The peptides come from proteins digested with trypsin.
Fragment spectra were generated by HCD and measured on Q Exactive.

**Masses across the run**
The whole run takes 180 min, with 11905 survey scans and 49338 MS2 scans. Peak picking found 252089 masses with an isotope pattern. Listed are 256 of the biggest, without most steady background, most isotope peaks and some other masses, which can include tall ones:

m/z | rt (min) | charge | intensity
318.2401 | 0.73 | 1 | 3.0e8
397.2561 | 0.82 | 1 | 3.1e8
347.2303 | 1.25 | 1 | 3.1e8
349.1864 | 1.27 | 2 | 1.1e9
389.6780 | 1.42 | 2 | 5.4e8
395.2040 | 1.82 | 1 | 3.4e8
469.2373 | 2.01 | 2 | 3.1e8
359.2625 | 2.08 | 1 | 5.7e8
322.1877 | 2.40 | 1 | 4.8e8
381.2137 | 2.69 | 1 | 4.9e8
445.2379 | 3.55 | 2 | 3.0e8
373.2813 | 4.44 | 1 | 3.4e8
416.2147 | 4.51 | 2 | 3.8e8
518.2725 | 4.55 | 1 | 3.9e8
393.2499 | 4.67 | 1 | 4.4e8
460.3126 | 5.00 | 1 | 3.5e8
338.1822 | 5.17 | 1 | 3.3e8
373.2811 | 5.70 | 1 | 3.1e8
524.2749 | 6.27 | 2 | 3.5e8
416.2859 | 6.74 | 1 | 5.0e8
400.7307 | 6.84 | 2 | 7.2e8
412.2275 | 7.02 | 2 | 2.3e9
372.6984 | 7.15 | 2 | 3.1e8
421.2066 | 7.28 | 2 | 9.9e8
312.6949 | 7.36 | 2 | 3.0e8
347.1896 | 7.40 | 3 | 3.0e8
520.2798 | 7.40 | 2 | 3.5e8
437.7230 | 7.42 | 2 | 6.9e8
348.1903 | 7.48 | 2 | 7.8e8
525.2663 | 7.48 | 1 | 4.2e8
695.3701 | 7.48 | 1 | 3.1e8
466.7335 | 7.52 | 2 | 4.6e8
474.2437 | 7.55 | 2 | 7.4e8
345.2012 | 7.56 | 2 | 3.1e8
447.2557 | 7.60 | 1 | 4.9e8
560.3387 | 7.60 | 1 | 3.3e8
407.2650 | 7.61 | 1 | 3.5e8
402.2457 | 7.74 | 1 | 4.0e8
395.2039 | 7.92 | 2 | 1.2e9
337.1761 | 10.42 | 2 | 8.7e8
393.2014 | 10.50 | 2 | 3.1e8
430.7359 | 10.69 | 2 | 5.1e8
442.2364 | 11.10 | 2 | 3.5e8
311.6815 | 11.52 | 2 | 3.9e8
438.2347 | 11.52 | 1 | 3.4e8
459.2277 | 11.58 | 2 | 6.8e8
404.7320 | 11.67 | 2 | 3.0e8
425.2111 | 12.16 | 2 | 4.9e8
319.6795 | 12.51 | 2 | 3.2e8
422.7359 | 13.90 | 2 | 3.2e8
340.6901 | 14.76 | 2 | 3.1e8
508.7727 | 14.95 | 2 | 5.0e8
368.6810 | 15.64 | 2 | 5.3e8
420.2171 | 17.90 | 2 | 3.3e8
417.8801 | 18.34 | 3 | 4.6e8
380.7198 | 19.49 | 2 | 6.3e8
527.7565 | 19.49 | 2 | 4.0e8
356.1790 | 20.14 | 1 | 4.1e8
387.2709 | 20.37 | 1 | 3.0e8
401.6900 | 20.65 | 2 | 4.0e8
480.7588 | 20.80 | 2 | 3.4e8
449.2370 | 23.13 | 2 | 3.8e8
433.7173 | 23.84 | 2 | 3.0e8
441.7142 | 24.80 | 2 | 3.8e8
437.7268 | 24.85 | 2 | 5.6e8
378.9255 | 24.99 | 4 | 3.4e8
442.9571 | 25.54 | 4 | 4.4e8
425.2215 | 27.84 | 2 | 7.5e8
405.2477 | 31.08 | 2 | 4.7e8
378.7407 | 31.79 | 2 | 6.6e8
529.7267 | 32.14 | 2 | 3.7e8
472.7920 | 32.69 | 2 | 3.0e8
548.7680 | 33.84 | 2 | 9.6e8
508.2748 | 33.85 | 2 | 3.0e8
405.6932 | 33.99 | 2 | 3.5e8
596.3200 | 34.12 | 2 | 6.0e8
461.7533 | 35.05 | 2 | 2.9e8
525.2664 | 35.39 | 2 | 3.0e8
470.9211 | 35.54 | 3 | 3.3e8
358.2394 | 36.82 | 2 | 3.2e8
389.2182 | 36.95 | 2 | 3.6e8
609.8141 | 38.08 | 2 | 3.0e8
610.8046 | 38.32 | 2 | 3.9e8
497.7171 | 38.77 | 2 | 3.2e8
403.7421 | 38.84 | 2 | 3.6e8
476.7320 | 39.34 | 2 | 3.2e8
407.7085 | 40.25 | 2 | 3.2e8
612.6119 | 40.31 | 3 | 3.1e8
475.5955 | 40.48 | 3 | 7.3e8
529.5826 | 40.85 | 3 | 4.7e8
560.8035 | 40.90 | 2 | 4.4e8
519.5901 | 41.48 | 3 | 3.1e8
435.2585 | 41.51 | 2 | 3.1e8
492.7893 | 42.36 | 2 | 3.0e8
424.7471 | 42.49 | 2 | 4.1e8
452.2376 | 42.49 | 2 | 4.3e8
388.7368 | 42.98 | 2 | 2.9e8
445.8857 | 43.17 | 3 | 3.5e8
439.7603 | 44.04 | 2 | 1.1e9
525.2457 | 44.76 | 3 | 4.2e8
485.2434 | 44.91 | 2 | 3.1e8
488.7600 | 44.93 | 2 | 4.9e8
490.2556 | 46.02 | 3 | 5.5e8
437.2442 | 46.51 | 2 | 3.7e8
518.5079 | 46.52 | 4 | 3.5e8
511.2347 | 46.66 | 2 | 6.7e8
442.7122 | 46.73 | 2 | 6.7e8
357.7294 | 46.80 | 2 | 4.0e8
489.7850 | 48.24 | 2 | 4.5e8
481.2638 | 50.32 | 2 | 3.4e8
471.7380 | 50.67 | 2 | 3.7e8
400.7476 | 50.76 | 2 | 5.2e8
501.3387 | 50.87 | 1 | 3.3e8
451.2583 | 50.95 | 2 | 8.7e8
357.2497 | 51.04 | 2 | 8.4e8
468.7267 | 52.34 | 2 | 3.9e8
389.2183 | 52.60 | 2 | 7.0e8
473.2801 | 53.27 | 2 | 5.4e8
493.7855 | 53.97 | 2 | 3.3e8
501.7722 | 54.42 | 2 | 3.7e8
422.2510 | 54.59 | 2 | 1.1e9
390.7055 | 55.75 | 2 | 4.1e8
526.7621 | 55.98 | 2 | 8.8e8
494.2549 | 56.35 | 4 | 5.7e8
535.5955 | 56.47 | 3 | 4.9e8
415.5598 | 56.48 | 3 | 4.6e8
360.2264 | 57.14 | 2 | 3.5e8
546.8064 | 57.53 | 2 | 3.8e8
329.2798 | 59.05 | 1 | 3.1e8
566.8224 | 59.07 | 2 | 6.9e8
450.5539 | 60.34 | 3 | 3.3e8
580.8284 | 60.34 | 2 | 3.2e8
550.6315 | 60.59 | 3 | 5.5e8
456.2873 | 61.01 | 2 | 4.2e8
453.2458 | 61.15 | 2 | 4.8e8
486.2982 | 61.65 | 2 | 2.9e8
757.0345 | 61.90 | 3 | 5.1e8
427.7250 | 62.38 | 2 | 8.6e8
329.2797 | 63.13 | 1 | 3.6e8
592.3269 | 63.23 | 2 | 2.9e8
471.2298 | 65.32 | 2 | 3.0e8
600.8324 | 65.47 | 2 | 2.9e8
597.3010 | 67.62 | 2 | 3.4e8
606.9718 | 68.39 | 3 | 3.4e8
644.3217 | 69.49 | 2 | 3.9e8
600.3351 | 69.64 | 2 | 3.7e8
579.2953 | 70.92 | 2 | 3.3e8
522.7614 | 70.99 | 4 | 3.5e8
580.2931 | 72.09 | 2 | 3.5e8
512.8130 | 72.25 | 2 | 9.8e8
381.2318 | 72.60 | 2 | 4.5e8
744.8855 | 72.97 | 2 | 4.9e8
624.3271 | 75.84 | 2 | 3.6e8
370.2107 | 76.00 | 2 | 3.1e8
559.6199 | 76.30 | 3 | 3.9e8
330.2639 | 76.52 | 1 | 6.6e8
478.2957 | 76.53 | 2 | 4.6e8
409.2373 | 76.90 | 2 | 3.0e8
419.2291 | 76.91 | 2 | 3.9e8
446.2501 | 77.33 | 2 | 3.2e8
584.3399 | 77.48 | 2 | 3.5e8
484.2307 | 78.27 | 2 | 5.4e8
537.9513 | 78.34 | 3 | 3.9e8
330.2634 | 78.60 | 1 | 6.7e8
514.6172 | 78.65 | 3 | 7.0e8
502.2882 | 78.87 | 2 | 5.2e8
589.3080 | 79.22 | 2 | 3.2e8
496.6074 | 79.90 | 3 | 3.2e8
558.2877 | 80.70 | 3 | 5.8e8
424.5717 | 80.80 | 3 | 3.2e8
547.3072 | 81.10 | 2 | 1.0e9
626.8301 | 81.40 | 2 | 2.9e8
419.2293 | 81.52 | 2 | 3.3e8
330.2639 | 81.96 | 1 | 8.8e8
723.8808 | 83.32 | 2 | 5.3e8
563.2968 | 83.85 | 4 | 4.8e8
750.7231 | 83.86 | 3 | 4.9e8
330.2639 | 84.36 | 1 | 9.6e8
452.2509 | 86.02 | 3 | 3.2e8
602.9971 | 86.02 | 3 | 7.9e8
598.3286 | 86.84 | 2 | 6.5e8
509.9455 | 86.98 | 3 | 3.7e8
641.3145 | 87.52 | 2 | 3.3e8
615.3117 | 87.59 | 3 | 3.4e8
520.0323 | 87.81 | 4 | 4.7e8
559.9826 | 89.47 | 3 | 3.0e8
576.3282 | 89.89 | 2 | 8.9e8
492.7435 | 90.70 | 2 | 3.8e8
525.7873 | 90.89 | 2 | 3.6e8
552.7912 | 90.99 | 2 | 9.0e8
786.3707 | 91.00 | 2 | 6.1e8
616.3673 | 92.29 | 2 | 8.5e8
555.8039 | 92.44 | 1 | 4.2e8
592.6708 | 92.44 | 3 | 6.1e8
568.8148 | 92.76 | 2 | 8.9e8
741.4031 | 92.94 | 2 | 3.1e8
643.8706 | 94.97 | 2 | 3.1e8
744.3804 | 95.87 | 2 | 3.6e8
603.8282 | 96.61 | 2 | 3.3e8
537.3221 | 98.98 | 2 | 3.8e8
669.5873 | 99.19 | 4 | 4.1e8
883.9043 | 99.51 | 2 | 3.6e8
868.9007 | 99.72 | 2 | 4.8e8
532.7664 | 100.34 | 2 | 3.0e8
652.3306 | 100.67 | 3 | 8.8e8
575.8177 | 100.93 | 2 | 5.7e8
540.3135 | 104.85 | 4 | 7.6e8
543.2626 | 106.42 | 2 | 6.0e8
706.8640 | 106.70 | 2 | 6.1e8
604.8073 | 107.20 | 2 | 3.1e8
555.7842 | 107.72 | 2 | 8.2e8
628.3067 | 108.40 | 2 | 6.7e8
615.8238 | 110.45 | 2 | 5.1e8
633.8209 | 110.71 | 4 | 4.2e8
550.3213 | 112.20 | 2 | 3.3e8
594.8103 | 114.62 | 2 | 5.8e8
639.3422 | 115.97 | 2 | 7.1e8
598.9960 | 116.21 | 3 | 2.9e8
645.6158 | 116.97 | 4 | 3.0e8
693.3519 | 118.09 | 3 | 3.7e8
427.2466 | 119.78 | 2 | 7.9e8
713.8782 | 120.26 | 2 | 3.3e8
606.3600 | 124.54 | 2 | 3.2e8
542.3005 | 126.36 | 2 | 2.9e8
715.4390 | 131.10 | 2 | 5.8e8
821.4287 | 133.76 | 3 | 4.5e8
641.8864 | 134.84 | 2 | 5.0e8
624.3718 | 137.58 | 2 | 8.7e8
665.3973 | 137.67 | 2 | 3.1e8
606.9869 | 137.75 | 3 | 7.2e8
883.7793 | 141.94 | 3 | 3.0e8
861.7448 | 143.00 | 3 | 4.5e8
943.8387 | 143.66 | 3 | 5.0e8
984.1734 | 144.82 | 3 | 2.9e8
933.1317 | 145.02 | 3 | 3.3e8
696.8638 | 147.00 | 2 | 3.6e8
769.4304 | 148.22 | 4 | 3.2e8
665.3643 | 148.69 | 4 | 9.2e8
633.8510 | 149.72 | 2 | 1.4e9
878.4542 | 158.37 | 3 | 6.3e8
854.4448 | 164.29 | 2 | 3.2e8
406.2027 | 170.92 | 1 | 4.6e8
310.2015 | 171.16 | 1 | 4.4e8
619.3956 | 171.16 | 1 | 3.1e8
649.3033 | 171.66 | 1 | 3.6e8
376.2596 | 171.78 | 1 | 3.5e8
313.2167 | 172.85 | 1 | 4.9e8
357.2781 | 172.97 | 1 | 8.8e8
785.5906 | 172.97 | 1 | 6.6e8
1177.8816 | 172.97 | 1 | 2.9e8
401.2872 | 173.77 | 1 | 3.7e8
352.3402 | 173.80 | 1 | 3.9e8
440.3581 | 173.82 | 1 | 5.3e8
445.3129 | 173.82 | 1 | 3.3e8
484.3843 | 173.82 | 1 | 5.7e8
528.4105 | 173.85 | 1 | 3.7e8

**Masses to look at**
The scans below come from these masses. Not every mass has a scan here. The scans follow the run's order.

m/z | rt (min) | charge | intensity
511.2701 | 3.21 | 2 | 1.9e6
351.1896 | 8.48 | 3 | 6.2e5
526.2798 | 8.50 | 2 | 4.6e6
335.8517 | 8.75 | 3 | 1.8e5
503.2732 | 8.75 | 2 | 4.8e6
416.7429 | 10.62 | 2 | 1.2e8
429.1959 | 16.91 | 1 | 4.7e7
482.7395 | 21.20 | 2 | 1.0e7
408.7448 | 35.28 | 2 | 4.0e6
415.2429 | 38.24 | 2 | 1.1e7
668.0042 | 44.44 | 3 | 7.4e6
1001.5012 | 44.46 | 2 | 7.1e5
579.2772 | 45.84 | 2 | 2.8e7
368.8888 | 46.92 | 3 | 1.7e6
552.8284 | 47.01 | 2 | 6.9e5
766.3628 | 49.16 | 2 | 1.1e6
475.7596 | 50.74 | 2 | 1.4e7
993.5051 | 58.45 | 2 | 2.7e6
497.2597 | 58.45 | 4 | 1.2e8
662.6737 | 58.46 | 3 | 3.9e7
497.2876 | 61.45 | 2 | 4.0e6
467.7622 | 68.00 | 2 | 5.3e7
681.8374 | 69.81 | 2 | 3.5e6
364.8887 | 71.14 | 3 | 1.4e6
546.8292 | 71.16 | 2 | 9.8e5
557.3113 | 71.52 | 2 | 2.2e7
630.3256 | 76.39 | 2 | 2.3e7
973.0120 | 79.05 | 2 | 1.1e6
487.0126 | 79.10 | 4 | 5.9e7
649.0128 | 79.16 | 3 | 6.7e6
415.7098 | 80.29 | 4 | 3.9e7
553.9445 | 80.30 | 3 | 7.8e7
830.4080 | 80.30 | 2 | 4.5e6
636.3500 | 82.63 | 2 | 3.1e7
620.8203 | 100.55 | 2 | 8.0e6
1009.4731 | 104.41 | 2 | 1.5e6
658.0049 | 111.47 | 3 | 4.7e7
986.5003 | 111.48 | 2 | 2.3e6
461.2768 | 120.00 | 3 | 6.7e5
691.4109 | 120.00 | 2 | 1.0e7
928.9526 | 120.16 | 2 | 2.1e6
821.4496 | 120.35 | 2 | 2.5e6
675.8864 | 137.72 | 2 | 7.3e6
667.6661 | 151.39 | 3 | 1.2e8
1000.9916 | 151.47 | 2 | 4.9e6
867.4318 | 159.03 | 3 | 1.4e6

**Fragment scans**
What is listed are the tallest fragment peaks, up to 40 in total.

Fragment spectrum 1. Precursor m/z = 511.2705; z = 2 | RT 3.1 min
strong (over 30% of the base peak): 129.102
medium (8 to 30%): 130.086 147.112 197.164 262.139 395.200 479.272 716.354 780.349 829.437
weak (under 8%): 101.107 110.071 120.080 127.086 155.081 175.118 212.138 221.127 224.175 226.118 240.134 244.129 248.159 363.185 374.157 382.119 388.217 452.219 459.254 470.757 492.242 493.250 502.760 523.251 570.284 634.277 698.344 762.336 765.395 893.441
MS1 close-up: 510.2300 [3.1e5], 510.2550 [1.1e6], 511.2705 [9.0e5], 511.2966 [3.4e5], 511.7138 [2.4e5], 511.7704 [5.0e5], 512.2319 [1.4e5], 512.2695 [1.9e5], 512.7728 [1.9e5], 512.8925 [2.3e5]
Fragment matches: y1 147.112; y2 248.159; y3 395.200; y4 452.219; y5 523.251; y7 780.349; y8 893.441; y1-H2O 129.102; y1-NH3 130.086; y4-CH4SO 388.217; y5-CH4SO 459.254; y6-NH3 634.277; y7-CH4SO 716.354; y7-H2O 762.336; y8-CH4SO 829.437; b2-H2O 224.175; a1 101.107; precursor-CH4SO^2 479.272; precursor-NH3^2 502.760
Rank 1: KIEQAGM[Oxidation]TK
ID confidence: almost certain

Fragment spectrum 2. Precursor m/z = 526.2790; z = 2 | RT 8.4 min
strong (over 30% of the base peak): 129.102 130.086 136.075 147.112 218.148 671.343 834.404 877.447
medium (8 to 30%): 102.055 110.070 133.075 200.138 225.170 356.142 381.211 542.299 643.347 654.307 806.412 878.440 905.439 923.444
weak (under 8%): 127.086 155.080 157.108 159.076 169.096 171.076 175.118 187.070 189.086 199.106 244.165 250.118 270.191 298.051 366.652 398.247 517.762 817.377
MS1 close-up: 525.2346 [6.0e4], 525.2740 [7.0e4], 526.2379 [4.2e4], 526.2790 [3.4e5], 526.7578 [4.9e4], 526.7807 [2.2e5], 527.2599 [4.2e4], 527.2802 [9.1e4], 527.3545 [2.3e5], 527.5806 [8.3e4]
Fragment matches: y1 147.112; y2 218.148; y3 381.211; y6 654.307; b2 270.191; b3 398.247; b5 542.299; b6 671.343; b7 834.404; b8 905.439; y1-H2O 129.102; y1-NH3 130.086; y2-H2O 200.138; b7-NH3 817.377; a6 643.347; a7 806.412; a8 877.447; precursor-NH3^2 517.762; int(GE-CO) 159.076; int(GE) 187.070; imm. E 102.055; imm. Y 136.075
Rank 1: RIQSGEYAK
ID confidence: almost certain

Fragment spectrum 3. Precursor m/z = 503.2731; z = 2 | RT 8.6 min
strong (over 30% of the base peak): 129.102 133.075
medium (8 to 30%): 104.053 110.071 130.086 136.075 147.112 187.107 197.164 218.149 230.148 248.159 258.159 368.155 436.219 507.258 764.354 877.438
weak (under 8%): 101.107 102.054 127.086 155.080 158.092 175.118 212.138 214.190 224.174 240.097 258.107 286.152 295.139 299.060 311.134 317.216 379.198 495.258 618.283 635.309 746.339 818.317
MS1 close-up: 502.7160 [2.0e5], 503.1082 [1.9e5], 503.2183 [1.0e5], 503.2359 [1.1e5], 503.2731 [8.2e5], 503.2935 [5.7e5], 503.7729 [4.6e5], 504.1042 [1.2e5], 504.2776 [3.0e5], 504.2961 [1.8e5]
Compared with scan 1, this peptide measures about 15.99 Da lighter. The peaks in common include that scan's y1 and y2. Moved by the same mass: scan 1's y3 to 379.198, y4 to 436.219, y5 to 507.258, y7 to 764.354, y8 to 877.438.
Fragment matches: y1 147.112; y2 248.159; y3 379.198; y4 436.219; y5 507.258; y6 635.309; y7 764.354; y8 877.438; y1-H2O 129.102; y1-NH3 130.086; y2-H2O 230.148; y6-NH3 618.283; y7-H2O 746.339; b2-H2O 224.174; a1 101.107; a2 214.190; imm. E 102.054; imm. M 104.053
Rank 1: KIEQAGMTK
ID confidence: almost certain

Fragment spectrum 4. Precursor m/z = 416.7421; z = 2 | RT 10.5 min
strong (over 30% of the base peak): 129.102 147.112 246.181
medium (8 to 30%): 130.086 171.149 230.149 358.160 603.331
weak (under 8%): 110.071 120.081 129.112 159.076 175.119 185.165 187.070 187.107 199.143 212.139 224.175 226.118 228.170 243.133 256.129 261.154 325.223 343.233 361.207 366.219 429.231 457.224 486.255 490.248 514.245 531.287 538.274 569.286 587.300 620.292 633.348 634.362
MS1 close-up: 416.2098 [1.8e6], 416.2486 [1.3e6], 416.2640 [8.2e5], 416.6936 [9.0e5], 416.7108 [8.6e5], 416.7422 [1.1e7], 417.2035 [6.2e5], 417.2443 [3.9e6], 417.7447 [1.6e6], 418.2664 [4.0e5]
Fragment matches: y1 147.112; y2 246.181; y3 361.207; y4 490.248; y5 603.331; y6^2 366.219; b2 230.149; b3 343.233; b5 587.300; y1-H2O 129.102; y1-NH3 130.086; y2-H2O 228.170; b2-H2O 212.139; b3-H2O 325.223; b5-H2O 569.286; int(LE) 243.133; int(LED) 358.160; int(LEDV) 457.224; int(KLED) 486.255
Rank 1: TKLEDVK
ID confidence: almost certain

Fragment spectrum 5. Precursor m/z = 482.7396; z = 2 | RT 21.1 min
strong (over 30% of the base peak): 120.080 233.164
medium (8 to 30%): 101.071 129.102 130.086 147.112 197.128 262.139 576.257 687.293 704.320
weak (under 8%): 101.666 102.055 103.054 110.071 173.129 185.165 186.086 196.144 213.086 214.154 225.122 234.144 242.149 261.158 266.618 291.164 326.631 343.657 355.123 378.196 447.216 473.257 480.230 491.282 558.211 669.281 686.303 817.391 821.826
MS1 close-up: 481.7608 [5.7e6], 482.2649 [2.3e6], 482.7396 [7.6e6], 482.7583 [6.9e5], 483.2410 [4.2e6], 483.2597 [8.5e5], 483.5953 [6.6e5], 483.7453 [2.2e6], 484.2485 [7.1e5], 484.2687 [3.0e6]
Fragment matches: y1 147.112; y2 262.139; y4 447.216; y5 576.257; y6 704.320; y7 817.391; b2 261.158; y1-H2O 129.102; y1-NH3 130.086; y6-NH3 687.293; y6-H2O^2 343.657; b6-NH3 686.303; a2 233.164; int(NA) 186.086; int(LQ-CO) 214.154; int(LQ) 242.149; imm. Q 101.071; imm. E 102.055; imm. F 120.080
Rank 1: FLQENADK
ID confidence: almost certain

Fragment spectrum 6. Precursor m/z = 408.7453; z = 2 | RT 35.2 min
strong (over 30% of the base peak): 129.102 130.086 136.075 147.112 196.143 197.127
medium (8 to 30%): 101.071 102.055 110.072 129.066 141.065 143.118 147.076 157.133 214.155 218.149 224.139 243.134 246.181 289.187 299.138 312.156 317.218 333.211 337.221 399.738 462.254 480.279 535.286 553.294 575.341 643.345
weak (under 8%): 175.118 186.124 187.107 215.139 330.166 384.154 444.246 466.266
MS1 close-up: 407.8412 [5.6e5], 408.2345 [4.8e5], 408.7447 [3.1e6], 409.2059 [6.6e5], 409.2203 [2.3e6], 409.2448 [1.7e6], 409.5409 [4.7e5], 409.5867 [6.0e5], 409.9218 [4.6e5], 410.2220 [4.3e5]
Fragment matches: y1 147.112; y2 246.181; y3 333.211; y4 462.254; y5 575.341; y1-H2O 129.102; y1-NH3 130.086; y4-H2O 444.246; b2-H2O 224.139; b3-H2O 337.221; b4-H2O 466.266; b5-H2O 553.294; a1 101.071; a2 214.155; precursor-H2O^2 399.738; int(SV) 187.107; int(LE-CO) 215.139; int(LE) 243.134; int(LES-H2O) 312.156; int(LES) 330.166; imm. E 102.055
Rank 1: QLLESVK
ID confidence: more likely than not
Next best: QILESVK [less likely]

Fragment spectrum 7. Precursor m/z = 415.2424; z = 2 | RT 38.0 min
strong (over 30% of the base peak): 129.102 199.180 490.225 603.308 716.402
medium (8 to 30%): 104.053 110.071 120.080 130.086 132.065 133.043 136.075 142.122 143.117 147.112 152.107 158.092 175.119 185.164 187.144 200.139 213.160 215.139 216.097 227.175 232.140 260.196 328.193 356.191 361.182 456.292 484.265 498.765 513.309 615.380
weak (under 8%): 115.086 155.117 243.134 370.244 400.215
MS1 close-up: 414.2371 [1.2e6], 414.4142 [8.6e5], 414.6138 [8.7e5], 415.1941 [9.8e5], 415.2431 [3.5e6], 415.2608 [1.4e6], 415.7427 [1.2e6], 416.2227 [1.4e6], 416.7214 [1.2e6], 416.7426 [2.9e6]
Fragment matches: y1 175.119; y2 232.140; y3 361.182; y4 490.225; y5 603.308; b2 227.175; y1-NH3 158.092; a2 199.180; int(IE-CO) 215.139; int(IE) 243.134
Rank 1: ILIEEGR
ID confidence: highly likely

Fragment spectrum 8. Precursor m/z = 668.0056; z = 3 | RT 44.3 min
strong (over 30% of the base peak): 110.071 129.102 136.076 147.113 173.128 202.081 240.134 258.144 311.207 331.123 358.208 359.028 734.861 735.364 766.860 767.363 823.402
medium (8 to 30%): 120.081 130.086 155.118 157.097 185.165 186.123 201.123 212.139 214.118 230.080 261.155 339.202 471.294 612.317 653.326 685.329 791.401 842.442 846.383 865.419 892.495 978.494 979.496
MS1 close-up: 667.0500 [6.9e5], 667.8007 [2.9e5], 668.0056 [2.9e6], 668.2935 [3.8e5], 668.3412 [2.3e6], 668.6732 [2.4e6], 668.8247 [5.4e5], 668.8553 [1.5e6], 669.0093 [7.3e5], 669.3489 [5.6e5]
Fragment matches: y1 147.113; y8 842.442; y9 979.496; y13^2 685.329; y14^2 766.860; y15^2 823.402; b2 157.097; b3 258.144; y1-NH3 130.086; y4-NH3^2 201.123; y5-H2O 471.294; y13-CH4SO^2 653.326; y14-CH4SO^2 734.861; y15-CH4SO^2 791.401; b3-H2O 240.134; b4-H2O 339.202; a2 129.102; imm. H 110.071; imm. Y 136.076; y14-CH4SO^2 isotope 735.364; y14^2 isotope 767.363
Rank 1: VGTVIYM[Oxidation]GSVHSHEASALK
ID confidence: highly likely
Probably co-isolated: SNELNAHVLPGGK/2 at m/z 668.35, with b2 202.081; y3 261.155; b3 331.123; y4 358.208; b8 865.419; y9 892.495; b9 978.494

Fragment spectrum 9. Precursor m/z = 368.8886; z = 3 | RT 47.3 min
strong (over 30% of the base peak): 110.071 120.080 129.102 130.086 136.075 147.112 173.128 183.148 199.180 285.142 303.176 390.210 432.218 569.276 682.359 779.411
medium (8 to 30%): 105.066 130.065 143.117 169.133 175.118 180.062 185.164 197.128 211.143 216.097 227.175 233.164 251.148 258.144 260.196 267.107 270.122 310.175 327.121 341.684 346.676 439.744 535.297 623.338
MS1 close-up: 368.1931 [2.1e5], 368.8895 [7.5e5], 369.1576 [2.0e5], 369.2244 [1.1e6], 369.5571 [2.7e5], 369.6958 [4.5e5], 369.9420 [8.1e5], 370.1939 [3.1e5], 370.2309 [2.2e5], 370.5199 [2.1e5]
Fragment matches: y1 175.118; y2 303.176; y3 432.218; y4 569.276; y4^2 285.142; y5 682.359; y5^2 341.684; y6 779.411; y6^2 390.210; y7^2 439.744; b2 227.175; a2 199.180; int(VP-CO) 169.133; int(PL-CO) 183.148; int(VP) 197.128; int(PL) 211.143; int(LH) 251.148; int(HE) 267.107; imm. H 110.071
Rank 1: LIVPLHEQR
ID confidence: almost certain

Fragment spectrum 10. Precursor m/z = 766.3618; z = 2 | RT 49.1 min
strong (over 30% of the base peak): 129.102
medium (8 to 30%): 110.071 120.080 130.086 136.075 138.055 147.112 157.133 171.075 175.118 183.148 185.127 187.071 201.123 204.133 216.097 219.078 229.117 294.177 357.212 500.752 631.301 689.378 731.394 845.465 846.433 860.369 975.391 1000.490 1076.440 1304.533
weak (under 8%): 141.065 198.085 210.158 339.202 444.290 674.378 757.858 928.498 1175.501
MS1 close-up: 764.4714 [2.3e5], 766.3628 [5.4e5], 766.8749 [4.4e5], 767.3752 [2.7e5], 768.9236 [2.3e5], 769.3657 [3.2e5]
Fragment matches: y1 147.112; y2 294.177; y5 631.301; y8 860.369; y9 975.391; y10 1076.440; y11 1175.501; y12 1304.533; b3 357.212; y1-H2O 129.102; y1-NH3 130.086; b2-H2O 210.158; b3-H2O 339.202; imm. F 120.080; imm. Y 136.075
Rank 1: KVEVTDGGDSSYFK
ID confidence: almost certain

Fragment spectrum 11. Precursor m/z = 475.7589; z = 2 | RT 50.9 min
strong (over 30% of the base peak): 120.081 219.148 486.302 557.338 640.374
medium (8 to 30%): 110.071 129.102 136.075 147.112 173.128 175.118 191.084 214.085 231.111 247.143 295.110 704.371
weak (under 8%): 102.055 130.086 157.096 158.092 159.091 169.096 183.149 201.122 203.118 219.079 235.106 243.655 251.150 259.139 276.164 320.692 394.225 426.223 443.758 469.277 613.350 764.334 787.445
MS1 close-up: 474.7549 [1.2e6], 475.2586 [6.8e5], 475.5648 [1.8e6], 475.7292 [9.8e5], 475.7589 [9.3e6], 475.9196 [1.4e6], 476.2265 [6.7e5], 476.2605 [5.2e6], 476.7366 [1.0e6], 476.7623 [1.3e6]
Fragment matches: y1 175.118; y2 276.164; y4 486.302; y4^2 243.655; y5 557.338; y6 704.371; y7^2 426.223; b2 247.143; y1-NH3 158.092; y2-NH3 259.139; y4-NH3 469.277; y6-CH4SO 640.374; y7-CH4SO 787.445; y7-CH4SO^2 394.225; a2 219.148; precursor-CH4SO^2 443.758; int(AP) 169.096; int(M[Oxidation]A-CO) 191.084; int(M[Oxidation]A) 219.079; int(FM[Oxidation]) 295.110; imm. F 120.081
Rank 1: VFM[Oxidation]APLTR
ID confidence: almost certain

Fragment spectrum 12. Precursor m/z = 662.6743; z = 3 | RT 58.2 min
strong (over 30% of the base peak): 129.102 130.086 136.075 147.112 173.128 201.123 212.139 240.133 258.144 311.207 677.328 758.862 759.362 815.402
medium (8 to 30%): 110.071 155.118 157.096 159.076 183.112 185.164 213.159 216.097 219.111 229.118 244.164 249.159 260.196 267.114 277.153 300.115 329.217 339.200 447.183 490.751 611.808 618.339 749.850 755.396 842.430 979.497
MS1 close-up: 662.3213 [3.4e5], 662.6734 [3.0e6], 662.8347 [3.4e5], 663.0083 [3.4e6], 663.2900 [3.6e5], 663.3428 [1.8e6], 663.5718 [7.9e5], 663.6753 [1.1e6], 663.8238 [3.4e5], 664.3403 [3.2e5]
Relative to scan 8, the neutral mass is about 15.99 Da lighter. Recurring here: scan 8's b2, b3, y1, y8 and y9. Moved by the same mass, divided by the ion's charge: that scan's y13^2 to 677.328, y14^2 to 758.862, y15^2 to 815.402.
Fragment matches: y1 147.112; y2 260.196; y6 618.339; y7 755.396; y8 842.430; y9 979.497; y12^2 611.808; y13^2 677.328; y14^2 758.862; y15^2 815.402; b2 157.096; b3 258.144; y1-NH3 130.086; y4-NH3^2 201.123; y14-H2O^2 749.850; b3-H2O 240.133; b4-H2O 339.200; a2 129.102; int(GT) 159.076; int(VI-CO) 185.164; int(VI) 213.159; int(IY-CO) 249.159; int(IY) 277.153; imm. H 110.071; imm. Y 136.075; y14^2 isotope 759.362
Rank 1: VGTVIYMGSVHSHEASALK
ID confidence: almost certain

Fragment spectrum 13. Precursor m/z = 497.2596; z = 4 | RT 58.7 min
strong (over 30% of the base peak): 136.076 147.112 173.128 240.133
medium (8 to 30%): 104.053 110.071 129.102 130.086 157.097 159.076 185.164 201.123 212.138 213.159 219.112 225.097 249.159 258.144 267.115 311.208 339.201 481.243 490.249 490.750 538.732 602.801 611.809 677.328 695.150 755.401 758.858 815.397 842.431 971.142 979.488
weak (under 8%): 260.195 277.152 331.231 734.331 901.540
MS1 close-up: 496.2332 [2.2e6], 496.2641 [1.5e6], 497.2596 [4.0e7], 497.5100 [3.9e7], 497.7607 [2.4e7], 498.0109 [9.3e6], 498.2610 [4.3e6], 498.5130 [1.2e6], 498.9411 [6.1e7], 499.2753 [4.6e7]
The same neutral mass as scan 12, in a different charge state and at about the same time. Shared peaks include that scan's y2, y7, y8, y9, y12^2, y13^2, y14^2 and y15^2.
Fragment matches: y1 147.112; y2 260.195; y3 331.231; y7 755.401; y8 842.431; y9 979.488; y9^2 490.249; y12^2 611.809; y13^2 677.328; y14^2 758.858; y15^2 815.397; b2 157.097; b3 258.144; y1-NH3 130.086; y4-NH3^2 201.123; y9-H2O^2 481.243; y12-H2O^2 602.801; b3-H2O 240.133; b4-H2O 339.201; a2 129.102; int(GT) 159.076; int(VI-CO) 185.164; int(VI) 213.159; int(HS) 225.097; int(IY-CO) 249.159; int(IY) 277.152; imm. M 104.053; imm. H 110.071; imm. Y 136.076; y9^2 isotope 490.750
Rank 1: VGTVIYMGSVHSHEASALK
ID confidence: almost certain

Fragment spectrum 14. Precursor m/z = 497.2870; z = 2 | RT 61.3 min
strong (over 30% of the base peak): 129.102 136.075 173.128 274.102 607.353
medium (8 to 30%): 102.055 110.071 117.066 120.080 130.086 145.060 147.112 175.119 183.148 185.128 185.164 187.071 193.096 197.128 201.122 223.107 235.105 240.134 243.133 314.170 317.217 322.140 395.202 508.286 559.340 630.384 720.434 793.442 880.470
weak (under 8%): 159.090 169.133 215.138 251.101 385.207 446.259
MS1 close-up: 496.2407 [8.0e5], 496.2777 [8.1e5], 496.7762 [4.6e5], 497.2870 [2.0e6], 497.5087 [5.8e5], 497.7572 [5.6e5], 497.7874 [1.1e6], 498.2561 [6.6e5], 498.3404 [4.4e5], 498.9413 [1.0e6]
Fragment matches: y1 147.112; y3 317.217; y4 446.259; y5 559.340; y6 630.384; y7 793.442; y8 880.470; b2 201.122; y1-H2O 129.102; y1-NH3 130.086; a2 173.128; int(ALE) 314.170; int(SYA) 322.140; int(ALEA) 385.207; imm. E 102.055; imm. Y 136.075
Rank 1: ISYALEAVK
ID confidence: almost certain

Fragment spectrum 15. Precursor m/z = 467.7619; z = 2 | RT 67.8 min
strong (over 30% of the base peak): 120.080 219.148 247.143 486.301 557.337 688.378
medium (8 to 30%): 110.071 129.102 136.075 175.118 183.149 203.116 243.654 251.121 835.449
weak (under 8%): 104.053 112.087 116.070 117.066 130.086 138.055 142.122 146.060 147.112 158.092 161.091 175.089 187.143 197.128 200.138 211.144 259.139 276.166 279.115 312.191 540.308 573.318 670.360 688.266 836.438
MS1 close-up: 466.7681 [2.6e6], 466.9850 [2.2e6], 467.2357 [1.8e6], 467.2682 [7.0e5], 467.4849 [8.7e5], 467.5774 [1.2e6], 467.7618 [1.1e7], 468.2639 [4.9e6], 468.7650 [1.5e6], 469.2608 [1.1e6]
Compared with scan 11, the neutral mass is about 15.99 Da lighter. Shared peaks include scan 11's b2, y1, y2, y4, y4^2 and y5. Shifted by that mass: that scan's y6 to 688.378.
Fragment matches: y1 175.118; y2 276.166; y4 486.301; y4^2 243.654; y5 557.337; y6 688.378; y7 835.449; b2 247.143; y1-NH3 158.092; y2-NH3 259.139; y5-NH3 540.308; a2 219.148; int(PL-CO) 183.149; int(PL) 211.144; int(FM-CO) 251.121; int(FM) 279.115; int(PLT) 312.191; imm. M 104.053; imm. R-NH3 112.087; imm. F 120.080
Rank 1: VFMAPLTR
ID confidence: almost certain

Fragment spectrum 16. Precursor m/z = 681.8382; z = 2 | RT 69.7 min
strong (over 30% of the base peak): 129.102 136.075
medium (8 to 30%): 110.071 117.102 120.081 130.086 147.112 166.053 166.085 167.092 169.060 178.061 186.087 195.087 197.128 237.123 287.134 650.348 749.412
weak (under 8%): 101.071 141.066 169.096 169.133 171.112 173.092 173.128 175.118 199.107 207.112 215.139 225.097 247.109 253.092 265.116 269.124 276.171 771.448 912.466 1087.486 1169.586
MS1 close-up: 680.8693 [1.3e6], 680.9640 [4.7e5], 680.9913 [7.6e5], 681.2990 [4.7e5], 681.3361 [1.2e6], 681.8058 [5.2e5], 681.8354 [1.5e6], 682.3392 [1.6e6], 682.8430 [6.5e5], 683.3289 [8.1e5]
Fragment matches: y1 147.112; y6 650.348; y7 749.412; b2 186.087; b3 287.134; y1-H2O 129.102; y1-NH3 130.086; y2-H2O 276.171; b2-NH3 169.060; b3-H2O 269.124; imm. F 120.081; imm. Y 136.075
Rank 1: ANTYYVPASTFK with an M+1 precursor
ID confidence: almost certain

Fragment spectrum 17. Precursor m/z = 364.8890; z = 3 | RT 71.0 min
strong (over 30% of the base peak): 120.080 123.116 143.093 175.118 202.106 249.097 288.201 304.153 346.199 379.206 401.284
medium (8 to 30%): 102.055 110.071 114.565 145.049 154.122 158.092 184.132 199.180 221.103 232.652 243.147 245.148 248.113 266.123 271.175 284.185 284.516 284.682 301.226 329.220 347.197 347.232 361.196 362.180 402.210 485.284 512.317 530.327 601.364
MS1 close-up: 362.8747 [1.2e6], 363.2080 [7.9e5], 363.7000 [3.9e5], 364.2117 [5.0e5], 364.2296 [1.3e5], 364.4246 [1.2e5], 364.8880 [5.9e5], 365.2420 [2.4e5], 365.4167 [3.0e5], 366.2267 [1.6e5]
Fragment matches: y1 175.118; y2 288.201; y3 401.284; y4 530.327; y5 601.364; b2 266.123; b3 379.206; y1-NH3 158.092; y2-NH3 271.175; y4-H2O 512.317; b2-H2O 248.113; b2-NH3 249.097; b3-H2O 361.196; b3-NH3 362.180; imm. E 102.055; imm. H 110.071
Rank 1: QHILAELIR
ID confidence: almost certain

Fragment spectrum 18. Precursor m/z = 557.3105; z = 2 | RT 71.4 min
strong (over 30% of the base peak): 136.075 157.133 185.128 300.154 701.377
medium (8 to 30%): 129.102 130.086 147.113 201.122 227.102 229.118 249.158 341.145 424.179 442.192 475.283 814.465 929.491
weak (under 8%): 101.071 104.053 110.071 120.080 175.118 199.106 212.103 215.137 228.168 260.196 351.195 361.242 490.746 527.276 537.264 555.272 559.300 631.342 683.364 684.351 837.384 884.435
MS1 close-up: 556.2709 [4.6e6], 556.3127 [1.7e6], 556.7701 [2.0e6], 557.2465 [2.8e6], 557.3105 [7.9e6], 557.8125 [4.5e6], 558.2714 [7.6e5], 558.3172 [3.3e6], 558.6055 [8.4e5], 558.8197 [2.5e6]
Fragment matches: y1 147.113; y2 260.196; y3 361.242; y4 475.283; y6 701.377; y6^2 351.195; y7 814.465; y8 929.491; b2 185.128; b3 300.154; y1-H2O 129.102; y1-NH3 130.086; y6-H2O 683.364; y6-NH3 684.351; b8-NH3 837.384; a2 157.133; int(PE-CO) 199.106; int(LD-CO) 201.122; int(TL) 215.137; int(PE) 227.102; int(LD) 229.118; int(PEN) 341.145; int(PENT) 442.192; int(PENTL) 555.272
Rank 1: ALDLPENTLK
ID confidence: almost certain

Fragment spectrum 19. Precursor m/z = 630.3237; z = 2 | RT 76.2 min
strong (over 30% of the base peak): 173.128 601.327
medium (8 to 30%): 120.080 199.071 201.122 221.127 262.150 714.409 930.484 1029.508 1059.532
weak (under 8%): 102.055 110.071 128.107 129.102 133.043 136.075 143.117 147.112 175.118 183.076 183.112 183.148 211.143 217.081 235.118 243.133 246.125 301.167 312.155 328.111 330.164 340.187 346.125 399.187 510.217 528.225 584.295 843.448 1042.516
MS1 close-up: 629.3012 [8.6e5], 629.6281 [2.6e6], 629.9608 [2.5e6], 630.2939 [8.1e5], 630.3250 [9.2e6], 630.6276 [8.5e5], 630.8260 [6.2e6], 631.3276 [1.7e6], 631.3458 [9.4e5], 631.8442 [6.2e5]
Fragment matches: y1 175.118; y2 262.150; y5 601.327; y5^2 301.167; y6 714.409; y7 843.448; y8 930.484; y9 1059.532; b2 201.122; b3 330.164; y5-NH3 584.295; b2-H2O 183.112; b3-H2O 312.155; b4-H2O 399.187; b5-H2O 528.225; a2 173.128; int(IP-CO) 183.148; int(ES-H2O) 199.071; int(IP) 211.143; int(ES) 217.081; int(IE) 243.133; int(ESQ[Deamidated]-H2O) 328.111; int(Q[Deamidated]IP) 340.187; int(ESQ[Deamidated]) 346.125; imm. E 102.055
Rank 1: SIESQ[Deamidated]IPLESR
ID confidence: almost certain

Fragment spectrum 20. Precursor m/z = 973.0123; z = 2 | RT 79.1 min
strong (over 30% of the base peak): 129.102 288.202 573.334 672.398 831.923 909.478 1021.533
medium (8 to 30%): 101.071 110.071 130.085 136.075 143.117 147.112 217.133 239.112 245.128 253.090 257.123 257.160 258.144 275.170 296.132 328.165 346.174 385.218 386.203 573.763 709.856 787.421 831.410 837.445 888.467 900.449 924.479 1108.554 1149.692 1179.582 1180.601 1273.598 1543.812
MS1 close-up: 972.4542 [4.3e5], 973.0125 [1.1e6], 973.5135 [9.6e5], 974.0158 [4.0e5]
Fragment matches: y1 147.112; y2 275.170; y5 573.334; y6 672.398; y7 787.421; y10 1108.554; y11 1179.582; y15^2 831.410; b8 837.445; b9 924.479; b10 1021.533; b12 1273.598; y1-H2O 129.102; y1-NH3 130.085; y2-H2O 257.160; y2-NH3 258.144; y3-NH3 386.203; a2 143.117; int(HAS) 296.132; int(PFT) 346.174; imm. Q 101.071; imm. H 110.071
Rank 1: LGLPFTHASPHDVGLQQK
ID confidence: almost certain

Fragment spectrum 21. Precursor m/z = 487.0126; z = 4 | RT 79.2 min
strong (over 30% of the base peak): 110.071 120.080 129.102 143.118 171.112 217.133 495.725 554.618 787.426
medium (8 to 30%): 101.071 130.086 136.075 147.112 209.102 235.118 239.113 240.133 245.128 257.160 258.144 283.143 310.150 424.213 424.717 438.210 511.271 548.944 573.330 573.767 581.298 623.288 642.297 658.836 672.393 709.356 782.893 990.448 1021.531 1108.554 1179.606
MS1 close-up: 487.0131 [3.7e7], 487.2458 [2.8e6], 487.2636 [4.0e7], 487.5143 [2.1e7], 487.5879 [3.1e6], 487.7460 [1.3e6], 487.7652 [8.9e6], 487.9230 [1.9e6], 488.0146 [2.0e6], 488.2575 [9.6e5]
Same neutral mass as scan 20, in a different charge state and at about the same time. Shared peaks include that scan's b10, y1, y5, y6, y7, y10 and y11.
Fragment matches: y1 147.112; y5 573.330; y6 672.393; y7 787.426; y10 1108.554; y11 1179.606; y12^2 658.836; y13^2 709.356; y14^2 782.893; y15^3 554.618; b2 171.112; b10 1021.531; b10^2 511.271; y1-H2O 129.102; y1-NH3 130.086; y2-H2O 257.160; y2-NH3 258.144; y11-H2O^2 581.298; a2 143.118; int(HA) 209.102; int(PF-CO) 217.133; int(PH) 235.118; int(TH) 239.113; int(PF) 245.128; int(THA) 310.150; imm. Q 101.071; imm. H 110.071; imm. F 120.080
Rank 1: LGLPFTHASPHDVGLQQK
ID confidence: almost certain

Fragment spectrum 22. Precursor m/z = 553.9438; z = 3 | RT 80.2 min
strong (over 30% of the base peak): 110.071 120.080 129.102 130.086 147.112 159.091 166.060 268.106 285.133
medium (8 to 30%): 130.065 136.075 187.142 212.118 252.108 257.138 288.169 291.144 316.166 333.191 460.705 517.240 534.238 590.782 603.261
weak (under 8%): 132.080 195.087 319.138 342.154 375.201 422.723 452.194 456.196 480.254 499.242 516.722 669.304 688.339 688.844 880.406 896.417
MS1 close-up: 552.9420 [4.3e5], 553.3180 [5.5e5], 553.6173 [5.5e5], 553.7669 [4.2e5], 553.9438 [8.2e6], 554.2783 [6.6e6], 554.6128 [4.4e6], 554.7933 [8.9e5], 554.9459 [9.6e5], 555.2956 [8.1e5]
Fragment matches: y1 147.112; y2 333.191; y3 480.254; y6^2 422.723; y12^2 688.339; b2 285.133; b3 342.154; b5 456.196; b6 603.261; b10^2 534.238; b11^2 590.782; y1-H2O 129.102; y1-NH3 130.086; y2-NH3 316.166; a2 257.138; int(HG) 195.087; int(NH) 252.108; int(GGGF) 319.138; int(NLF) 375.201; imm. H 110.071; imm. F 120.080; imm. W 159.091; y12^2 isotope 688.844
Rank 1: FHGGGFVNHNLFWK
ID confidence: almost certain

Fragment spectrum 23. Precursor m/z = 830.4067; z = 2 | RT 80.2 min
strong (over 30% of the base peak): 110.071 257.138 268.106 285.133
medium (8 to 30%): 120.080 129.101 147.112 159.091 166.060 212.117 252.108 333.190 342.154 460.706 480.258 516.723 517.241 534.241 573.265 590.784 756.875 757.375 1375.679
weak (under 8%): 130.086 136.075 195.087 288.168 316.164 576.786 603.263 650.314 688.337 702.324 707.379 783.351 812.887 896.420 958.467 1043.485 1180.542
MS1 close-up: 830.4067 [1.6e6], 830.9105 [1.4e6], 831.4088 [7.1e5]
The same neutral mass as scan 22, at another charge and at about the same time. Recurring here: scan 22's b3, b6, b10^2, b11^2, y1, y2, y3 and y12^2.
Fragment matches: y1 147.112; y2 333.190; y3 480.258; y5 707.379; y12 1375.679; y12^2 688.337; y13^2 756.875; b2 285.133; b3 342.154; b6 603.263; b7 702.324; b10^2 534.241; b11^2 590.784; y1-H2O 129.101; y1-NH3 130.086; y2-NH3 316.164; a2 257.138; int(HG) 195.087; int(NH) 252.108; imm. H 110.071; imm. F 120.080; imm. W 159.091; y13^2 isotope 757.375
Rank 1: FHGGGFVNHNLFWK
ID confidence: almost certain

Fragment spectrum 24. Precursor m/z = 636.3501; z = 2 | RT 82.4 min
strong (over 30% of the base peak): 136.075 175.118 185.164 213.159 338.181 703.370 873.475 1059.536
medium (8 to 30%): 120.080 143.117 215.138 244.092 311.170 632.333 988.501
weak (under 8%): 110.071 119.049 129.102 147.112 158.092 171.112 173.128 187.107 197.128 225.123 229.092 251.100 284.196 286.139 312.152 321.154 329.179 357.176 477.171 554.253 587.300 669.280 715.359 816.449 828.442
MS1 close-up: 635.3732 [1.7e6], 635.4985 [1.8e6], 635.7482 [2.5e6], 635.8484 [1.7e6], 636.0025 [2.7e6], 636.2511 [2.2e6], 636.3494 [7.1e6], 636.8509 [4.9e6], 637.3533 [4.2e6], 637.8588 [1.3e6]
Fragment matches: y1 175.118; y5 632.333; y6 703.370; y7 816.449; y8 873.475; y9 988.501; y10 1059.536; b2 213.159; b3 284.196; y1-NH3 158.092; a2 185.164; int(VA-CO) 143.117; int(VA) 171.112; int(ADG) 244.092; int(VAD) 286.139; int(SQL-H2O) 311.170; int(SQL) 329.179; int(ADGI) 357.176
Rank 1: LVADGIASQLER
ID confidence: almost certain

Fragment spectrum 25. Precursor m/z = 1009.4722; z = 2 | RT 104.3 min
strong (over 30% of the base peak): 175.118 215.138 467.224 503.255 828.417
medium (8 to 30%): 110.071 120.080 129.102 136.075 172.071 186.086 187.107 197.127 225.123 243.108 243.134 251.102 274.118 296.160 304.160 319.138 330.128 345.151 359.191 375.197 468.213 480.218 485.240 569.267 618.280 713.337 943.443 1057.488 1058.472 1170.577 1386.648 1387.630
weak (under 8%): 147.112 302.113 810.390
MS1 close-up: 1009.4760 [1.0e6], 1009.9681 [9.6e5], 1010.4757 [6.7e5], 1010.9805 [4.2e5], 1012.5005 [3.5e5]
Fragment matches: y1 175.118; y2 304.160; y3 375.197; y4 503.255; y5 618.280; y7 828.417; y8 943.443; y9 1057.488; y10 1170.577; y12 1386.648; b2 243.134; b5 485.240; b2-H2O 225.123; b3-H2O 296.160; b5-H2O 467.224; b5-NH3 468.213; b10-NH3 1058.472; a2 215.138; int(NG) 172.071; int(AN) 186.086; int(ANG) 243.108; int(NGF) 319.138; imm. F 120.080
Rank 1: EIANGFSELNDPIDQAER
ID confidence: more likely than not
Next best: ELANGFSELNDPIDQAER [less likely]

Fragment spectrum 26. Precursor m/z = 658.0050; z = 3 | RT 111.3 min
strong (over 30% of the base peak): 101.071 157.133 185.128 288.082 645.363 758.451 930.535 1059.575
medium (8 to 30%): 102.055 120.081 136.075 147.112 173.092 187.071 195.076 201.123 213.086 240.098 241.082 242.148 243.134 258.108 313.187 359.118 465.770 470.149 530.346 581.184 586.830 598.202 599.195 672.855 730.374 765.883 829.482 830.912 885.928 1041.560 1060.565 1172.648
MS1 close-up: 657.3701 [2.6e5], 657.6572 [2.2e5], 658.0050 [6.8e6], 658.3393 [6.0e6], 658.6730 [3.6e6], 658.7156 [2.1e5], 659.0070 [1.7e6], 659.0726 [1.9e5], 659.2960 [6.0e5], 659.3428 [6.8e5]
Fragment matches: y1 147.112; y4 530.346; y5 645.363; y6 758.451; y7 829.482; y8 930.535; y8^2 465.770; y9 1059.575; y10 1172.648; y10^2 586.830; y12^2 672.855; y13^2 730.374; y14^2 765.883; b2 185.128; b3 313.187; y9-H2O 1041.560; y16-NH3^2 885.928; a2 157.133; int(TA) 173.092; int(AD) 187.071; int(QE-H2O) 240.098; int(LQ) 242.148; int(IE) 243.134; int(QE) 258.108; int(DGD) 288.082; int(ADGD) 359.118; imm. Q 101.071; imm. E 102.055
Rank 1: ALQEADGDIETAIDNLRK
ID confidence: almost certain

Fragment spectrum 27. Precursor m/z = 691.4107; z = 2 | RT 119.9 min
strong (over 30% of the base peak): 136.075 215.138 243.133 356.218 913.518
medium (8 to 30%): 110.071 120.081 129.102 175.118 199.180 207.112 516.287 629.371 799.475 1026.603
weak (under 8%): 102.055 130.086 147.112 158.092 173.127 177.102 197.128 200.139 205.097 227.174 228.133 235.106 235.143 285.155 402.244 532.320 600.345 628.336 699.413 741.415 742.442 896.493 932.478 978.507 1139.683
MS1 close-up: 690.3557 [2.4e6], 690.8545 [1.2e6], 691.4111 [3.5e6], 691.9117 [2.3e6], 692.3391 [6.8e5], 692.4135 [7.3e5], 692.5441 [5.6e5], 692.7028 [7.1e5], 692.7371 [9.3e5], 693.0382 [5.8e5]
Fragment matches: y1 175.118; y4 402.244; y5 516.287; y6 629.371; y8 799.475; y9 913.518; y10 1026.603; y11 1139.683; b2 243.133; b3 356.218; y1-NH3 158.092; y9-NH3 896.493; a2 215.138; int(LI-CO) 199.180; int(IN-CO) 200.139; int(LI) 227.174; int(IN) 228.133; int(ING) 285.155; imm. E 102.055
Rank 1: IELINGLINAGVR
ID confidence: almost certain

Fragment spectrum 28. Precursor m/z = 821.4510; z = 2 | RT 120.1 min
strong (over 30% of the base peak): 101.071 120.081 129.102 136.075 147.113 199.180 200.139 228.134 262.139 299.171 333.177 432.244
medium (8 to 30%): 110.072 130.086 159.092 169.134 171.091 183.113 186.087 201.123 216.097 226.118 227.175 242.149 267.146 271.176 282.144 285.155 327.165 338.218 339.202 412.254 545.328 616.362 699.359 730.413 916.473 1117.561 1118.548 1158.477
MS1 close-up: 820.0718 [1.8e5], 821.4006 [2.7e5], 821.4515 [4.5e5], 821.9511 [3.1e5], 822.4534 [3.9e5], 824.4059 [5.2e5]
Fragment matches: y1 147.113; y2 262.139; y3 333.177; y4 432.244; y5 545.328; y6 616.362; y7 730.413; y10 1117.561; b2 227.175; b4 412.254; y1-H2O 129.102; y1-NH3 130.086; y13-H2O^2 699.359; a2 199.180; int(LS-H2O) 183.113; int(QG) 186.087; int(LS) 201.123; int(IQ) 242.149; int(IQG) 299.171; imm. Q 101.071; imm. W 159.092
Rank 1: LIQGLSNWNALVADK
ID confidence: about even
Next best: LLQGLSNWNALVADK [about even]

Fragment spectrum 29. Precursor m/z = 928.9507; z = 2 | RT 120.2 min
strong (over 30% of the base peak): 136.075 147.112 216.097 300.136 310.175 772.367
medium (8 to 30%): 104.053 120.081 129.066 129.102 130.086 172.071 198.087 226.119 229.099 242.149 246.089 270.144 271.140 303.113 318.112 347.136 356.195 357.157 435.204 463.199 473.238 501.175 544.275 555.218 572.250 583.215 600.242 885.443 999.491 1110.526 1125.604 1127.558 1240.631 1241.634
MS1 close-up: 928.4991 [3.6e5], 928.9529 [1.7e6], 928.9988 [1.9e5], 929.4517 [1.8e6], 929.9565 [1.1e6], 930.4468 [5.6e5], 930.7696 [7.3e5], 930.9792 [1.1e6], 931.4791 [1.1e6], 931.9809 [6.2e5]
Fragment matches: y1 147.112; y2 310.175; y3 473.238; y4 544.275; y6 772.367; y7 885.443; y8 999.491; y9 1127.558; y10 1240.631; b2 216.097; b3 347.136; y1-H2O 129.102; y1-NH3 130.086; y9-NH3 1110.526; b2-H2O 198.087; b5-NH3 501.175; b6-NH3 600.242; int(NG) 172.071; int(PM) 229.099; int(LQ) 242.149; int(NM) 246.089; int(NGV) 271.140; int(PMA) 300.136; int(MNG) 303.113; int(PMAY) 463.199; imm. M 104.053; imm. Y 136.075; y10 isotope 1241.634
Rank 1: TNMNGVLQNLPMAYYK
ID confidence: almost certain

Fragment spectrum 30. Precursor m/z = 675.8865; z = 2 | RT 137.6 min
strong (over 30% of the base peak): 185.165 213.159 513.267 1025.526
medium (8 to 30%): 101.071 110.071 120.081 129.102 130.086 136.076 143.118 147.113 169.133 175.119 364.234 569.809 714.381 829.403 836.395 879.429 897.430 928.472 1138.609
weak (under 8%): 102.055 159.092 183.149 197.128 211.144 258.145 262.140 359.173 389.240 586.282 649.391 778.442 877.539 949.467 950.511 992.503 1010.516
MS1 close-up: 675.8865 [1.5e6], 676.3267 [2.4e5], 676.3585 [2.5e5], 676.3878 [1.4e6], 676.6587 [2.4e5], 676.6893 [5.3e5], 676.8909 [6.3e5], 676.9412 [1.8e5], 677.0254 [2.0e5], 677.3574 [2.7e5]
Fragment matches: y1 147.113; y6 714.381; y7 829.403; y8 928.472; y9 1025.526; y9^2 513.267; y10 1138.609; y10^2 569.809; b2 213.159; y1-H2O 129.102; y1-NH3 130.086; a2 185.165; int(PV-CO) 169.133; int(LP-CO) 183.149; int(PV) 197.128; int(LP) 211.144; imm. F 120.081
Rank 1: IVLPVDFVIADK with a sodium ion in place of a proton (+21.982 Da) (unlocalised)
ID confidence: highly likely

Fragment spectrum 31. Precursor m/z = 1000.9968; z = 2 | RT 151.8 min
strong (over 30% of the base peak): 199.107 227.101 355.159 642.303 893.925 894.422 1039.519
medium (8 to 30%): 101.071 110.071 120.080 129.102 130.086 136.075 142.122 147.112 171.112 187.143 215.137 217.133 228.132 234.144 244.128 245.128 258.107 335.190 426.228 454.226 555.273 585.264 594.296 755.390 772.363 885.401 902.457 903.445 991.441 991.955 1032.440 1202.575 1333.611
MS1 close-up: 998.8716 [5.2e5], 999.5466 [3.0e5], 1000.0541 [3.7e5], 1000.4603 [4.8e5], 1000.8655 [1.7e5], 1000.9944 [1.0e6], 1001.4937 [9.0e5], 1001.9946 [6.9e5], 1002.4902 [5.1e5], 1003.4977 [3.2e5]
Fragment matches: y1 147.112; y2 234.144; y3 335.190; y5 555.273; y6 642.303; y7 755.390; y8 902.457; y9 1039.519; y10 1202.575; y11 1333.611; y15^2 893.925; b2 215.137; y1-H2O 129.102; y1-NH3 130.086; y13-NH3^2 772.363; y15-NH3^2 885.401; a2 187.143; int(TP-CO) 171.112; int(TP) 199.107; int(PE) 227.101; int(QV) 228.132; int(EQ) 258.107; int(PEQ) 355.159; int(PEQV) 454.226; int(PEQVM) 585.264; imm. Q 101.071; imm. H 110.071; imm. F 120.080; imm. Y 136.075; y15^2 isotope 894.422
Rank 1: LTPEQVMYHFISGYTSK
ID confidence: almost certain

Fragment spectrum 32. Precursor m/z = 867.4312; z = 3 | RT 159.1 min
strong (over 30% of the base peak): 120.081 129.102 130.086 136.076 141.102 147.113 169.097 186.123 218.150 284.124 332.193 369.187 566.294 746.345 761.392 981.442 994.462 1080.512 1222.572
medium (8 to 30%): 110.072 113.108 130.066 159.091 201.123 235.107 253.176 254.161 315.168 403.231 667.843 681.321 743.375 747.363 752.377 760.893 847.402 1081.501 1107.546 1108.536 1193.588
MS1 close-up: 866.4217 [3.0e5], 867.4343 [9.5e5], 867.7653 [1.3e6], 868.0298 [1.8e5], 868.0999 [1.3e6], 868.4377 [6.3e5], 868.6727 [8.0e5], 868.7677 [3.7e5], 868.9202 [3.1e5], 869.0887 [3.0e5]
Fragment matches: y1 147.113; y2 218.150; y3 332.193; y4 403.231; y5 566.294; y6 681.321; y8 981.442; y9 1080.512; y10 1193.588; y12^2 747.363; b2 254.161; b3 369.187; b6 746.345; b7 847.402; b8 994.462; b9 1107.546; b10 1222.572; b12^2 760.893; y1-H2O 129.102; y1-NH3 130.086; y2-NH3 201.123; y3-NH3 315.168; b12-NH3^2 752.377; int(YA) 235.107; imm. F 120.081; imm. Y 136.076; imm. W 159.091; b12^2 isotope 761.392
Rank 1: RPDYVDTFLDK[Carbamidomethyl]LVNWDYANAK
ID confidence: more likely than not

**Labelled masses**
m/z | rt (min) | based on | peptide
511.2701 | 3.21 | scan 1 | KIEQAGM[Oxidation]TK
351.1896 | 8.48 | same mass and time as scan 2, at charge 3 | RIQSGEYAK
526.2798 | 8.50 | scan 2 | RIQSGEYAK
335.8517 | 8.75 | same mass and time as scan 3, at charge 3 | KIEQAGMTK
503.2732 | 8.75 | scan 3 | KIEQAGMTK
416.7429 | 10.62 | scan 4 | TKLEDVK
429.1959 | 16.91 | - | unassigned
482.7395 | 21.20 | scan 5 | FLQENADK
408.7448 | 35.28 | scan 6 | QLLESVK (I or L uncertain)
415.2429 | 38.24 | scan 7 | ILIEEGR
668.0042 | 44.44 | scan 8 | VGTVIYM[Oxidation]GSVHSHEASALK
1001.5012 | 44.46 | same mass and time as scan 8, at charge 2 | VGTVIYM[Oxidation]GSVHSHEASALK
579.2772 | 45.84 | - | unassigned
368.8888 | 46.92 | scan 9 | LIVPLHEQR
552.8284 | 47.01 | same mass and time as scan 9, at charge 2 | LIVPLHEQR
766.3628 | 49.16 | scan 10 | KVEVTDGGDSSYFK
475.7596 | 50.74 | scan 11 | VFM[Oxidation]APLTR
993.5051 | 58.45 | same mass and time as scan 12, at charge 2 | VGTVIYMGSVHSHEASALK
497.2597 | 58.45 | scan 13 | VGTVIYMGSVHSHEASALK
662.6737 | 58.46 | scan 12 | VGTVIYMGSVHSHEASALK
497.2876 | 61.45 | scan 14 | ISYALEAVK
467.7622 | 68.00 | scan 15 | VFMAPLTR
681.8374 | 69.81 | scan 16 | ANTYYVPASTFK with an M+1 precursor
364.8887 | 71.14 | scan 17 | QHILAELIR
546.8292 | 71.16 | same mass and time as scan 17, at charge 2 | QHILAELIR
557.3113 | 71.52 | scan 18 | ALDLPENTLK
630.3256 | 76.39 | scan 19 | SIESQ[Deamidated]IPLESR
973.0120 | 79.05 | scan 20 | LGLPFTHASPHDVGLQQK
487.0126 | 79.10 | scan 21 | LGLPFTHASPHDVGLQQK
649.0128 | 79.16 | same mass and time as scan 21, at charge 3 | LGLPFTHASPHDVGLQQK
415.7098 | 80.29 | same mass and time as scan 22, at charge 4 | FHGGGFVNHNLFWK
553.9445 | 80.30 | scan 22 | FHGGGFVNHNLFWK
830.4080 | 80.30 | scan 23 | FHGGGFVNHNLFWK
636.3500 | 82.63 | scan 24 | LVADGIASQLER
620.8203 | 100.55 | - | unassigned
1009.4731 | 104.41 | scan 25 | EIANGFSELNDPIDQAER (I or L uncertain)
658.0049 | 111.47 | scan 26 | ALQEADGDIETAIDNLRK
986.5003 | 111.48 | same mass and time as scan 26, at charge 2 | ALQEADGDIETAIDNLRK
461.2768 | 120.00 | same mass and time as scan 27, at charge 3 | IELINGLINAGVR
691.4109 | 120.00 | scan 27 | IELINGLINAGVR
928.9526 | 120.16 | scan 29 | TNMNGVLQNLPMAYYK
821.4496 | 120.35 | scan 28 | LIQGLSNWNALVADK (I or L uncertain)
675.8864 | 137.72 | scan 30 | IVLPVDFVIADK with a sodium ion in place of a proton (+21.982 Da) (unlocalised)
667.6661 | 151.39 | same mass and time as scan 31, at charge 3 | LTPEQVMYHFISGYTSK
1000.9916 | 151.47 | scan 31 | LTPEQVMYHFISGYTSK
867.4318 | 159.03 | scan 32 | RPDYVDTFLDK[Carbamidomethyl]LVNWDYANAK (uncertain)